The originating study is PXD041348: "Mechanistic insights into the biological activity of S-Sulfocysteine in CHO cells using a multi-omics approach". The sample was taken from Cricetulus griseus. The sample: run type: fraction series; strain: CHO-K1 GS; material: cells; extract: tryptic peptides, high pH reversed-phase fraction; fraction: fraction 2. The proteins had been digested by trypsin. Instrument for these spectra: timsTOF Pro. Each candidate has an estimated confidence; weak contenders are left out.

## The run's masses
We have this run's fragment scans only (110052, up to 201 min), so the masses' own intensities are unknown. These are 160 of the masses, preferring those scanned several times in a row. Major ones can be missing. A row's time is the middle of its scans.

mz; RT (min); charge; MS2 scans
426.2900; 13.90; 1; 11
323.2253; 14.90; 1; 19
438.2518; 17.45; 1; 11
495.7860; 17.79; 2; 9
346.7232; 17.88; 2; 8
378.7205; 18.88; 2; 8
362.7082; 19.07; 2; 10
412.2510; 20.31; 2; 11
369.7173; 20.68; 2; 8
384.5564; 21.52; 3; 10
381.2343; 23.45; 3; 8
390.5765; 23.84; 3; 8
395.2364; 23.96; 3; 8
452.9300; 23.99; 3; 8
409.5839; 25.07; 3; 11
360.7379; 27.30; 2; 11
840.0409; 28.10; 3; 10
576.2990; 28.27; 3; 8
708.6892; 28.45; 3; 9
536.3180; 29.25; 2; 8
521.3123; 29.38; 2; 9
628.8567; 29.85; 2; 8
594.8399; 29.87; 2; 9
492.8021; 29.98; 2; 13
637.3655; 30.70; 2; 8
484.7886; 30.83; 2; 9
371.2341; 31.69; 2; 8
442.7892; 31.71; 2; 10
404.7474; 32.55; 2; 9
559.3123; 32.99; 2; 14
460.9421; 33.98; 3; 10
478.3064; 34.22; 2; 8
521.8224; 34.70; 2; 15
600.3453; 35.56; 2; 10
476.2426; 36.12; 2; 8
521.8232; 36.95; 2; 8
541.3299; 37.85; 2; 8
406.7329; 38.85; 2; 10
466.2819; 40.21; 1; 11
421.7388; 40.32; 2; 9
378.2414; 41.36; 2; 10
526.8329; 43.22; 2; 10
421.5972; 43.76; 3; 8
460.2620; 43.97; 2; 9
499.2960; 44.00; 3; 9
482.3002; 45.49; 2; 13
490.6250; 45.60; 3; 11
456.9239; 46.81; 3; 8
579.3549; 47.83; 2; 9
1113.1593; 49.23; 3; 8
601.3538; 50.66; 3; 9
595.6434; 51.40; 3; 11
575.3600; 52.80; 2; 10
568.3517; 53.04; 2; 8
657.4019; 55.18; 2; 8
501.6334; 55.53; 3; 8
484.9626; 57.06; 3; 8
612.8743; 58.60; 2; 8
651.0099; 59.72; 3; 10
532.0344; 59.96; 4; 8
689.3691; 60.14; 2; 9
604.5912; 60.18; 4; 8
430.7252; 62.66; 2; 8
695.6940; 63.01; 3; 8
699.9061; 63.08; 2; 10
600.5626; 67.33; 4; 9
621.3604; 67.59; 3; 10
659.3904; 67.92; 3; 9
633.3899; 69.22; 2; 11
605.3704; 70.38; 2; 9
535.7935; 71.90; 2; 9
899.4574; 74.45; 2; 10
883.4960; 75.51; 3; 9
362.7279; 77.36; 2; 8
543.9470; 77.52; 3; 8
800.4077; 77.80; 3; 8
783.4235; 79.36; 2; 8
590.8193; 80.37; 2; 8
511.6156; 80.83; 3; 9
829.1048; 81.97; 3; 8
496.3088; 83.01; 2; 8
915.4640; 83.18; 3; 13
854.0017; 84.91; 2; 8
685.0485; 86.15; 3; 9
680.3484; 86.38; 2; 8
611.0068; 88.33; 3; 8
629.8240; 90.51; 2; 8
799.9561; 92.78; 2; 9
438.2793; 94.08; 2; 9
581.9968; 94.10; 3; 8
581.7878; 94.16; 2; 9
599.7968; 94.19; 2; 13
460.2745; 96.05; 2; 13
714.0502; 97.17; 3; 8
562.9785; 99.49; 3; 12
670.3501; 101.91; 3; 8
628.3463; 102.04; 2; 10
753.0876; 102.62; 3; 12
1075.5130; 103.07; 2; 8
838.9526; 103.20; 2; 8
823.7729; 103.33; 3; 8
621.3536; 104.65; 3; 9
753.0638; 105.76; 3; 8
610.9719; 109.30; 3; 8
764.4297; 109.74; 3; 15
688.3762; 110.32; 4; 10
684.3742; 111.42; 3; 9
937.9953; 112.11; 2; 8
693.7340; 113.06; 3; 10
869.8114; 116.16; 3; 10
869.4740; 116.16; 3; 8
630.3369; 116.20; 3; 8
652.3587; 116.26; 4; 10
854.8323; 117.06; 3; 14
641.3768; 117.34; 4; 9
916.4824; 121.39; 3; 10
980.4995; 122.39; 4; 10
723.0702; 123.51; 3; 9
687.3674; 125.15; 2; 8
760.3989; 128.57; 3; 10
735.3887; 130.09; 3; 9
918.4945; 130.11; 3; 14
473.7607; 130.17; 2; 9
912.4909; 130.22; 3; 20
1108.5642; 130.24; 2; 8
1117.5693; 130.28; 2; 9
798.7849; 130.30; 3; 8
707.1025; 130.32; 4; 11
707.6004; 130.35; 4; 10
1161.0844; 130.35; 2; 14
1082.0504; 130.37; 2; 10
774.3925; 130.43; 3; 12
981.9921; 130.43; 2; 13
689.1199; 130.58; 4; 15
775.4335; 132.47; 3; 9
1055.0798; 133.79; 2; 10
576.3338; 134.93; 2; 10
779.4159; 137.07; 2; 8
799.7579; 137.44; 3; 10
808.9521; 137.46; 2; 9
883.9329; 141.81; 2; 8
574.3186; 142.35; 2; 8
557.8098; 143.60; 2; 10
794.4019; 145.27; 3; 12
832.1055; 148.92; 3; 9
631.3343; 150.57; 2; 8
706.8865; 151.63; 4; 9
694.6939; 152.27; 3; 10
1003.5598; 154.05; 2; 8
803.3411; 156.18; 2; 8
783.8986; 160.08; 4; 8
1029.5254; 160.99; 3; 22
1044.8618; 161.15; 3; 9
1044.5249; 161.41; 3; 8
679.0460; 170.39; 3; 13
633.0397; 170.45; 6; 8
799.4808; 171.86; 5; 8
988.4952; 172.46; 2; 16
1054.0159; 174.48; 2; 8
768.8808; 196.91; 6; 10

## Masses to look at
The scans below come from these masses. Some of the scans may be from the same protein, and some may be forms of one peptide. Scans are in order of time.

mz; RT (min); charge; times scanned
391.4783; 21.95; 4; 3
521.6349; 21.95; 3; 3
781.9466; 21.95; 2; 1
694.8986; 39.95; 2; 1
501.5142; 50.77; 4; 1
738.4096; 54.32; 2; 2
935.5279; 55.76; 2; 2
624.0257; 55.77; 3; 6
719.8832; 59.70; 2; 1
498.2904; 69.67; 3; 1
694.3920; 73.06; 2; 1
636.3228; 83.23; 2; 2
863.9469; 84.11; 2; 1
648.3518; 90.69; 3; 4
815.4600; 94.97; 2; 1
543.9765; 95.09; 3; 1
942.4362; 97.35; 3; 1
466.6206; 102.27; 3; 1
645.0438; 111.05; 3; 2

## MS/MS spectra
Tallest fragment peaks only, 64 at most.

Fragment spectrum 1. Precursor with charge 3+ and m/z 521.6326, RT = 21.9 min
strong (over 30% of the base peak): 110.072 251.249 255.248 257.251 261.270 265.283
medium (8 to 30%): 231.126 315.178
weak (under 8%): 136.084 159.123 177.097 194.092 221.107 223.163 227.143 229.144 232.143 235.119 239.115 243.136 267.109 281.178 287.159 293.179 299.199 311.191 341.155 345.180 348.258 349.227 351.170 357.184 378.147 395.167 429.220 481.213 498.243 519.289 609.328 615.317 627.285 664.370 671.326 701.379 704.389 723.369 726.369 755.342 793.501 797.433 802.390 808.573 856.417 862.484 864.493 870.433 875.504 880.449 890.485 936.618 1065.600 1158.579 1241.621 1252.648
Peptide matches:
1) (+304.21)-AK(+304.21)QEHEGR | 90%
Source protein: Lupus La protein homolog (Ssb, G3GU92)
Annotated peaks:
ion	m/z
y2 +GR	232.143
y4 +HE	498.243
y5 +E	627.285
y6 +Q	755.342
b3 +(+304.21)-AK(+304.21)Q	936.618
y4-NH3	481.213
a1	348.258
imm. H	110.072

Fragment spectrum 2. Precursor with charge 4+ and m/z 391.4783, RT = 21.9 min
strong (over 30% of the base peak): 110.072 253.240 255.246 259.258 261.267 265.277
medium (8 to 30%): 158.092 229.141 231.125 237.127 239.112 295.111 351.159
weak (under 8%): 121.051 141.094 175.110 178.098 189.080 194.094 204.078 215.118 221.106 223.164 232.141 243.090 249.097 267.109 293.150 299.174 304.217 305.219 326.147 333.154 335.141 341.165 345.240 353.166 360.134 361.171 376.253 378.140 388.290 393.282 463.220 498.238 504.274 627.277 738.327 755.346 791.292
The same neutral mass as scan 1, in a different charge state and at about the same time. Shared peaks include scan 1's y2, y4 and y6.
Peptide matches:
1) (+304.21)-AK(+304.21)QEHEGR | 98%
Source protein: Lupus La protein homolog (Ssb, G3GU92)
Annotated peaks:
ion	m/z
y2 +GR	232.141
y4 +HE	498.238
y6 +QE	755.346
b1 +(+304.21)-A	376.253
y1-NH3	158.092
imm. H	110.072

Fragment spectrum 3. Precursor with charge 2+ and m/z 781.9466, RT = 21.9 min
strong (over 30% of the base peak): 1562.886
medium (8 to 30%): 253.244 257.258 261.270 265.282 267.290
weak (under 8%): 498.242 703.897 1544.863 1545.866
Peptide matches:
1) (+304.21)-AK(+304.21)QEHEGR | 60%
2) another sequence or form | 40%
Source protein: Lupus La protein homolog (Ssb, G3GU92), if the peptide is right
Annotated peaks:
ion	m/z
y4	498.242
prec	1562.886

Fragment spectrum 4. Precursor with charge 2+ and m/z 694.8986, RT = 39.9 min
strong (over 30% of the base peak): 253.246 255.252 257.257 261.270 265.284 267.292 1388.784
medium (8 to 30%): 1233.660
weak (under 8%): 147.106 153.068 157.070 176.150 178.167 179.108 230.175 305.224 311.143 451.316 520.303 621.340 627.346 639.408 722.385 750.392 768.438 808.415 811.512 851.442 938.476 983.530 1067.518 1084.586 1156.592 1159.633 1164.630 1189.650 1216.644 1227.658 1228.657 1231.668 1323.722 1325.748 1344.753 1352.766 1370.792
Peptide matches:
1) (+304.21)-TNTETSK(+304.21) | 90%
Source protein: AP-1 complex subunit gamma (Ap1g1, A0A8C2MXJ3)
Annotated peaks:
ion	m/z
y1 +K(+304.21)	451.316
y4 +ETS	768.438
y6 +NT	983.530
b2 +(+304.21)-TN	520.303
b4 +TE	750.392
b5 +T	851.442
b6 +S	938.476
prec	1388.784

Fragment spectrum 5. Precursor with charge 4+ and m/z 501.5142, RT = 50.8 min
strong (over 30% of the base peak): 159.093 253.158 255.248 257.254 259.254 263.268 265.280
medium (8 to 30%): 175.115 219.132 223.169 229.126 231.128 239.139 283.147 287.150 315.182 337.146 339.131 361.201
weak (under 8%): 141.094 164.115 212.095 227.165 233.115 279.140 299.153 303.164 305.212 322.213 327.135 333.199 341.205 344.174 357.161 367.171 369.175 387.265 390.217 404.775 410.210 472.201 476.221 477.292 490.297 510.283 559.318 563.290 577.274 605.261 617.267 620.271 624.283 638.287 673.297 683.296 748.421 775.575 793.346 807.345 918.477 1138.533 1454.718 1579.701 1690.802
Peptide matches: not identified

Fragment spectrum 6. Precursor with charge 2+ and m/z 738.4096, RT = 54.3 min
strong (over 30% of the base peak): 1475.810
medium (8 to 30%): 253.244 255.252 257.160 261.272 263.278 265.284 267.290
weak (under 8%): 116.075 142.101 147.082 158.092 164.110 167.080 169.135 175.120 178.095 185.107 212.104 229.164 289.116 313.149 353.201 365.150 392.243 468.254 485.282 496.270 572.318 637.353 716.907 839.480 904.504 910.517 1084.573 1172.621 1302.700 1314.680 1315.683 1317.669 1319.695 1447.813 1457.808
Peptide matches:
1) (+304.21)-SSSAPVASPNVR | 90%
Source protein: Pyruvate carboxylase (Pc, A0A8C2LM04)
Annotated peaks:
ion	m/z
y1 +R	175.120
y4 +PNV	485.282
y5 +S	572.318
y8 +PVA	839.480
y9 +A	910.517
y11 +SS	1084.573
b1 +(+304.21)-S	392.243
b4 +SSA	637.353
b7 +PVA	904.504
y1-NH3	158.092
y2-NH3	257.160
y4-NH3	468.254

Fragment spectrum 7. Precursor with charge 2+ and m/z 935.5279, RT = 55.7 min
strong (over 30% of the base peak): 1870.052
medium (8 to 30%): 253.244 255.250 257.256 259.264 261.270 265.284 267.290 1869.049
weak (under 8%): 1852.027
Peptide matches:
1) (+304.21)-SGSTETRPLEGK(+304.21) | 60%
2) another sequence or form | 40%
Source protein: Lupus La protein homolog (Ssb, G3GU92), if the peptide is right
Annotated peaks:
ion	m/z
prec	1870.052

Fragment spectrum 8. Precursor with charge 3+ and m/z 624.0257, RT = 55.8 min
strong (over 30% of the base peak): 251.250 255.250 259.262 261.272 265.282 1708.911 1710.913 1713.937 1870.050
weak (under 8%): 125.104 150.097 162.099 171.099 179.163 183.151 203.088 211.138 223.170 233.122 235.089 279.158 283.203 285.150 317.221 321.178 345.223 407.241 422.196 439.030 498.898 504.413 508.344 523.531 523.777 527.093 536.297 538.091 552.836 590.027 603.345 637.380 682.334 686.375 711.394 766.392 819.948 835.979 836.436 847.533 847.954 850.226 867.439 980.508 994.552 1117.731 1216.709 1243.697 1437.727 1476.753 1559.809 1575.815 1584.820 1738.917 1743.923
Peptide matches:
1) (+304.21)-SGSTETRPLEGK(+304.21) | 90%
Source protein: Lupus La protein homolog (Ssb, G3GU92)
Annotated peaks:
ion	m/z
y2 +GK(+304.21)	508.344
y3 +E	637.380
y5 +PL	847.533
y7^2 +TR	552.836
y10^2 +STE	711.394
b3 +(+304.21)-SGS	536.297
b5 +TE	766.392
b6 +T	867.439
y8-NH3	1216.709
prec	1870.050

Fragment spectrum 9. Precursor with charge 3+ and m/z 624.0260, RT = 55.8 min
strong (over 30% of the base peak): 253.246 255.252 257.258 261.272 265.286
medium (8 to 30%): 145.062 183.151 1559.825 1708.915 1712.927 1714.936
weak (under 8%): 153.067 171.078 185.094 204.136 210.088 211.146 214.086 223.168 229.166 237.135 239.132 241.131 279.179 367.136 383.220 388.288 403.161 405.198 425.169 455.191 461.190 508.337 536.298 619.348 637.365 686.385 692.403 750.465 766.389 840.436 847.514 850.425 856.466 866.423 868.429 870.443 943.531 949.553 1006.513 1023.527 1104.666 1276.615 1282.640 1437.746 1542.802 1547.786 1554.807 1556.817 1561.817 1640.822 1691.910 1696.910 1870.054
The same precursor as scan 8 and at about the same time. The peaks in common include scan 8's b3, b5, y2 and y5.
Peptide matches:
1) (+304.21)-SGSTETRPLEGK(+304.21) | 90%
Source protein: Lupus La protein homolog (Ssb, G3GU92)
Annotated peaks:
ion	m/z
y2 +GK(+304.21)	508.337
y4 +LE	750.465
y5 +P	847.514
y7 +TR	1104.666
b3 +(+304.21)-SGS	536.298
b5 +TE	766.389
b7 +TR	1023.527
b7-NH3	1006.513
prec	1870.054

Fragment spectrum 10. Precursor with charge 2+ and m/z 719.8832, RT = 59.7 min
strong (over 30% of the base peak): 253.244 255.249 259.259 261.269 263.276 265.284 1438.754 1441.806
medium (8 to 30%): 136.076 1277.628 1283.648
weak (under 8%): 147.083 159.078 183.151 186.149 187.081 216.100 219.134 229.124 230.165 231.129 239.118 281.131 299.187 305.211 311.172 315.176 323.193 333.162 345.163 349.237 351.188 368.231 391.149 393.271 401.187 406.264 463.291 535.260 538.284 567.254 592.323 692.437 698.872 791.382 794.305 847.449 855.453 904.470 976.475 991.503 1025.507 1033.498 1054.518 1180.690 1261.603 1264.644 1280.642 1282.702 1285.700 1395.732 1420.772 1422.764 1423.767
Peptide matches:
1) (+304.21)-TGEQYGNPIR | 55%
2) another sequence or form | 45%
Source protein: MIR motif containing protein (H671_4g11732, A0A061I947), if the peptide is right
Annotated peaks:
ion	m/z
y7	847.449
y8 +E	976.475
y9 +G	1033.498
b1 +(+304.21)-T	406.264
b2 +G	463.291
b3 +E	592.323
b7	1054.518
b9 +PI	1264.644
y3-NH3	368.231
prec	1438.754
imm. Y	136.076

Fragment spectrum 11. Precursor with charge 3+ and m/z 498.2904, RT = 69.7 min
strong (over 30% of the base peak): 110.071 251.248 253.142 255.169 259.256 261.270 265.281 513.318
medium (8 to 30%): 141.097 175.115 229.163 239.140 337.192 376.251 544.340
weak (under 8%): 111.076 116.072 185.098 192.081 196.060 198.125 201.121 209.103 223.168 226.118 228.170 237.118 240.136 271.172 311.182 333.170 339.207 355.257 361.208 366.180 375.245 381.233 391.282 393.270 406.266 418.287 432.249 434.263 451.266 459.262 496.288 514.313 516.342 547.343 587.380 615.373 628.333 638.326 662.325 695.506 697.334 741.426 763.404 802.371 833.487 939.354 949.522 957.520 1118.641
Peptide matches:
1) (+304.21)-APAAHLDPQLR | 98%
Source protein: Pyruvate carboxylase (Pc, A0A8C2LM04)
Annotated peaks:
ion	m/z
y4	513.318
y5 +D	628.333
y6 +L	741.426
y8 +AH	949.522
b1 +(+304.21)-A	376.251
b3 +PA	544.340
b4 +A	615.373
y2-NH3	271.172
y4-NH3	496.288
a3	516.342
a4	587.380
internal-PAA	240.136
imm. H	110.071
imm. H M+1	111.076

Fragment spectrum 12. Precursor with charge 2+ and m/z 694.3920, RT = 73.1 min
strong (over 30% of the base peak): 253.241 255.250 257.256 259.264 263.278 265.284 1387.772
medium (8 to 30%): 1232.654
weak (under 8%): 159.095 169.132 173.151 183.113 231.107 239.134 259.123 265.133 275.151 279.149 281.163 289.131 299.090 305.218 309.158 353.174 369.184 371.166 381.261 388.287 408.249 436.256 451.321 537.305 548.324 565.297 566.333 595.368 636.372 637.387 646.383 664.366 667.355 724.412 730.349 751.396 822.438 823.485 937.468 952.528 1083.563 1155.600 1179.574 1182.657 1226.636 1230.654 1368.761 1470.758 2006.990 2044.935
Peptide matches:
1) (+304.21)-MEVSADK(+304.21) | 85%
2) another sequence or form | 15%
Source protein: Lupus La protein homolog (Ssb, G3GU92)
Annotated peaks:
ion	m/z
y1 +K(+304.21)	451.321
y3 +AD	637.387
y4 +S	724.412
y5 +V	823.485
y6 +E	952.528
b1 +(+304.21)-M	436.256
b2 +E	565.297
b3 +V	664.366
b4 +S	751.396
b5 +A	822.438
b6 +D	937.468
a2	537.305
a3	636.372
prec	1387.772

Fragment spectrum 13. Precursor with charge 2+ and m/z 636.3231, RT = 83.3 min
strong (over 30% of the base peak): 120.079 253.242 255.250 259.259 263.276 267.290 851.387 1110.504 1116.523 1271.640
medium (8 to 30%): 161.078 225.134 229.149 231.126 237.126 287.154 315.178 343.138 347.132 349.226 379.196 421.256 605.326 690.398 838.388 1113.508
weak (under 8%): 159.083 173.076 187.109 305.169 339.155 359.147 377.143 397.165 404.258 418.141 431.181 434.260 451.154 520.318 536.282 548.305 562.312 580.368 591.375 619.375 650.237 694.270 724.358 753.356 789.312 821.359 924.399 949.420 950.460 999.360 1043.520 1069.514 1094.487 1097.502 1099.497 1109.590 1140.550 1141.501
Peptide matches:
1) (+304.21)-ENGMDVFR | 99%
Source protein: Pyruvate carboxylase (Pc, A0A8C2LM04)
Annotated peaks:
ion	m/z
y3 +VFR	421.256
y4 +D	536.282
y6 +GM	724.358
y7 +N	838.388
b1 +(+304.21)-E	434.260
b2 +N	548.305
b3 +G	605.326
b5 +MD	851.387
b6 +V	950.460
y7-NH3	821.359
prec	1271.640
imm. F	120.079

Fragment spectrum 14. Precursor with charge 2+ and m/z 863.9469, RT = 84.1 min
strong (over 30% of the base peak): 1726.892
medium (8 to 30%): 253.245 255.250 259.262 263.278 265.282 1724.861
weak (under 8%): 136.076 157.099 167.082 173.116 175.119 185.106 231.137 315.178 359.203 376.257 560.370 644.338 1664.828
Peptide matches:
1) (+304.21)-AAISYTGDVADPSR | 85%
2) another sequence or form | 15%
Source protein: Pyruvate carboxylase (Pc, A0A8C2LM04)
Annotated peaks:
ion	m/z
y1 +R	175.119
y3 +PS	359.203
y6 +VAD	644.338
b1 +(+304.21)-A	376.257
b3 +AI	560.370
prec	1726.892
imm. Y	136.076

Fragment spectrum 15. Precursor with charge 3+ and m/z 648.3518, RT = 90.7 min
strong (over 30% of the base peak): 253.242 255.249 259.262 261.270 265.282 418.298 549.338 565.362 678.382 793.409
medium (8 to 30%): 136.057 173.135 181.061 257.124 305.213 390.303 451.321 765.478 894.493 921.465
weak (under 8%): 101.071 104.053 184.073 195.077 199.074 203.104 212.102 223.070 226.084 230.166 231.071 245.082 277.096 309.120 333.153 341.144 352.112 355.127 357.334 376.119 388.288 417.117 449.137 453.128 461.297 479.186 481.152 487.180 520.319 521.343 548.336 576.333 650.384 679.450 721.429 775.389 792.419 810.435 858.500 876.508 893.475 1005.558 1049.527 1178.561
Peptide matches:
1) (+304.21)-IMEDQQESLNK(+304.21) | 99%
Source protein: Lupus La protein homolog (Ssb, G3GU92)
Annotated peaks:
ion	m/z
y1 +K(+304.21)	451.321
y2 +N	565.362
y4 +SL	765.478
b1 +(+304.21)-I	418.298
b2 +M	549.338
b3 +E	678.382
b4 +D	793.409
b5 +Q	921.465
b6 +Q	1049.527
b7 +E	1178.561
y2-NH3	548.336
y5-H2O	876.508
y6-NH3	1005.558
b4-H2O	775.389
a1	390.303
a2	521.343
a3	650.384
a5	893.475
internal-MED	376.119
imm. Q	101.071
imm. M	104.053
whole tag	305.213

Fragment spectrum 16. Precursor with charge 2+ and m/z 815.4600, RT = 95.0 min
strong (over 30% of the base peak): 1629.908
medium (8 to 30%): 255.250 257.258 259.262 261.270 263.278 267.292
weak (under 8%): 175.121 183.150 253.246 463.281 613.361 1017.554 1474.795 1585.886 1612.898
Peptide matches:
1) (+304.21)-GTPLNTEVPLER | 90%
Source protein: Pyruvate carboxylase (Pc, A0A8C2LM04)
Annotated peaks:
ion	m/z
y1 +R	175.121
y5	613.361
b2 +(+304.21)-GT	463.281
b7	1017.554
prec	1629.908

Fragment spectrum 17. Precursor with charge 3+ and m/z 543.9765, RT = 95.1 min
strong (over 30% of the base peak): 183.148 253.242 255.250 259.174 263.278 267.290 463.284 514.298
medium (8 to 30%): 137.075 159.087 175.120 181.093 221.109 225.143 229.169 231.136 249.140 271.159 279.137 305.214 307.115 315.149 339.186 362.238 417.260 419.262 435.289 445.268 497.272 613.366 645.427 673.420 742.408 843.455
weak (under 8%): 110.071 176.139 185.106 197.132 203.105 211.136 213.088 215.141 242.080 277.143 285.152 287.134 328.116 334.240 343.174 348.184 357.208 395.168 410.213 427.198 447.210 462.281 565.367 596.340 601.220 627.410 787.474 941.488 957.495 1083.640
Same neutral mass as scan 16, at another charge and at about the same time. The peaks in common include that scan's b2, y1 and y5.
Peptide matches:
1) (+304.21)-GTPLNTEVPLER | 99%
Source protein: Pyruvate carboxylase (Pc, A0A8C2LM04)
Annotated peaks:
ion	m/z
y1 +R	175.120
y4 +PLE	514.298
y5 +V	613.366
y6 +E	742.408
y7 +T	843.455
y8 +N	957.495
b1 +(+304.21)-G	362.238
b2 +T	463.284
b4 +PL	673.420
y2-NH3	287.134
y4-NH3	497.272
y4-NH3^2	249.140
y5-NH3	596.340
b2-H2O	445.268
a1	334.240
a2	435.289
a4	645.427
whole tag	305.214

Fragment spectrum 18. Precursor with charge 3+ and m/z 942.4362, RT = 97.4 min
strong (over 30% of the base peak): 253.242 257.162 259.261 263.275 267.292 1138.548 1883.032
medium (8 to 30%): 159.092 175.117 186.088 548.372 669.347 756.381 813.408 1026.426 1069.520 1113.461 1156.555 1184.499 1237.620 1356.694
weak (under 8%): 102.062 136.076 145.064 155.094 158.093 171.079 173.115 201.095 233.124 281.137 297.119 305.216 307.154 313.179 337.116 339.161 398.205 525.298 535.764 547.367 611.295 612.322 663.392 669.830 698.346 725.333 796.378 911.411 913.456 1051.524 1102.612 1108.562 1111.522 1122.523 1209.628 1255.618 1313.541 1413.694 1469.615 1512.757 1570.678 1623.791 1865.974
Peptide matches:
1) (+304.21)-YGSGSGQQSVTGVEASDDANSYWR | 99%
Source protein: MIR motif containing protein (H671_4g11732, A0A061I947)
Annotated peaks:
ion	m/z
y1 +R	175.117
y4 +SYW	611.295
y5 +N	725.333
y6 +A	796.378
y7 +D	911.411
y8 +D	1026.426
y9 +S	1113.461
y10 +A	1184.499
y11 +E	1313.541
y13 +GV	1469.615
y14 +T	1570.678
b2 +(+304.21)-YG	525.298
b3 +S	612.322
b4 +G	669.347
b5 +S	756.381
b6 +G	813.408
b8 +QQ	1069.520
b9 +S	1156.555
b10 +V	1255.618
b11 +T	1356.694
b12 +G	1413.694
b13 +V	1512.757
y1-NH3	158.093
b8-H2O	1051.524
b9-H2O	1138.548
b10-H2O	1237.620
b14-H2O	1623.791
internal-GQ	186.088
imm. Y	136.076
imm. W	159.092
whole tag	305.216

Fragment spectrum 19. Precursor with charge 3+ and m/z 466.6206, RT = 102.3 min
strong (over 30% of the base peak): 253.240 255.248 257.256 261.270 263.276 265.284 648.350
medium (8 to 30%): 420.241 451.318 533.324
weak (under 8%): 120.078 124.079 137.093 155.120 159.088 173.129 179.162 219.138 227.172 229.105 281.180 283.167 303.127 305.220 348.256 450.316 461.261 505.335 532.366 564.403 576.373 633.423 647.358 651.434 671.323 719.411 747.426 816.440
Peptide matches:
1) (+304.21)-DLDVSIK(+304.21) | 99%
Source protein: AP-1 complex subunit gamma (Ap1g1, A0A8C2MXJ3)
Annotated peaks:
ion	m/z
y1 +K(+304.21)	451.318
y2 +I	564.403
y3 +S	651.434
b1 +(+304.21)-D	420.241
b2 +L	533.324
b3 +D	648.350
b4 +V	747.426
y3-H2O	633.423
b5-H2O	816.440

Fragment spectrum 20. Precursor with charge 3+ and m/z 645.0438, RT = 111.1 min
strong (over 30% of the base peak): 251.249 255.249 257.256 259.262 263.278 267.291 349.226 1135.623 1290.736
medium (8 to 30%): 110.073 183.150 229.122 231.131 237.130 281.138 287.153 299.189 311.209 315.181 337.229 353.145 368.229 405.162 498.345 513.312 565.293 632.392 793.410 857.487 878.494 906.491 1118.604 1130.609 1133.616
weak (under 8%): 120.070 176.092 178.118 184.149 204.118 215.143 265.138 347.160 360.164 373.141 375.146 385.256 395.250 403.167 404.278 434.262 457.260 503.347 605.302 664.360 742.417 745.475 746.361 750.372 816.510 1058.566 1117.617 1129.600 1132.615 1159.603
Peptide matches:
1) (+304.21)-VVEIAPAAHLDPQLR | 85%
2) another sequence or form | 15%
Source protein: Pyruvate carboxylase (Pc, A0A8C2LM04)
Annotated peaks:
ion	m/z
y4	513.312
y7 +HLD	878.494
y10 +PAA	1117.617
b1 +(+304.21)-V	404.278
b2 +V	503.347
b3 +E	632.392
b4 +I	745.475
b5 +A	816.510
imm. H	110.073

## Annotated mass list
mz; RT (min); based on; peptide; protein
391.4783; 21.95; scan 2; (+304.21)-AK(+304.21)QEHEGR; Ssb
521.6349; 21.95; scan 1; (+304.21)-AK(+304.21)QEHEGR; Ssb
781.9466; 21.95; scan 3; (+304.21)-AK(+304.21)QEHEGR (uncertain); Ssb, if the peptide is right
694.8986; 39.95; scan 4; (+304.21)-TNTETSK(+304.21); Ap1g1
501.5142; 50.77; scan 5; unassigned; -
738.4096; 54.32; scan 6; (+304.21)-SSSAPVASPNVR; Pyruvate carboxylase (A0A8C2LM04)
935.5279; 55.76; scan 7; (+304.21)-SGSTETRPLEGK(+304.21) (uncertain); Ssb, if the peptide is right
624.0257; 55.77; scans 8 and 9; (+304.21)-SGSTETRPLEGK(+304.21); Ssb
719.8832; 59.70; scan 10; (+304.21)-TGEQYGNPIR (uncertain); MIR motif containing protein (A0A061I947), if the peptide is right
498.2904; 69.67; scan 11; (+304.21)-APAAHLDPQLR; Pyruvate carboxylase (A0A8C2LM04)
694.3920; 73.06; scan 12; (+304.21)-MEVSADK(+304.21); Ssb
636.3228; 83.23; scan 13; (+304.21)-ENGMDVFR; Pyruvate carboxylase (A0A8C2LM04)
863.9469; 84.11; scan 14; (+304.21)-AAISYTGDVADPSR; Pyruvate carboxylase (A0A8C2LM04)
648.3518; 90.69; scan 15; (+304.21)-IMEDQQESLNK(+304.21); Ssb
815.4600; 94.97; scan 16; (+304.21)-GTPLNTEVPLER; Pyruvate carboxylase (A0A8C2LM04)
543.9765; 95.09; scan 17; (+304.21)-GTPLNTEVPLER; Pyruvate carboxylase (A0A8C2LM04)
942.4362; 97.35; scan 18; (+304.21)-YGSGSGQQSVTGVEASDDANSYWR; MIR motif containing protein (A0A061I947)
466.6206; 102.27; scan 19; (+304.21)-DLDVSIK(+304.21); Ap1g1
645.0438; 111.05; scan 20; (+304.21)-VVEIAPAAHLDPQLR; Pyruvate carboxylase (A0A8C2LM04)

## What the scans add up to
- Scans 1, 2, 8, 9, 12 and 15: 4 peptides of Lupus La protein homolog (Ssb, G3GU92). These scans cover residues 80-86, 207-214, 217-228 and 317-327 of its 407 residues. Scans 3 and 7 may belong here too.
- Scans 4 and 19: 2 peptides of AP-1 complex subunit gamma (Ap1g1, A0A8C2MXJ3). These scans cover residues 279-285 and 359-365 of its 825 residues.
- Scans 6, 11, 13, 14, 16, 17 and 20: 6 peptides of Pyruvate carboxylase (Pc, A0A8C2LM04). These scans cover residues 20-31, 275-289, 669-676, 703-716 and 820-831 of its 1179 residues.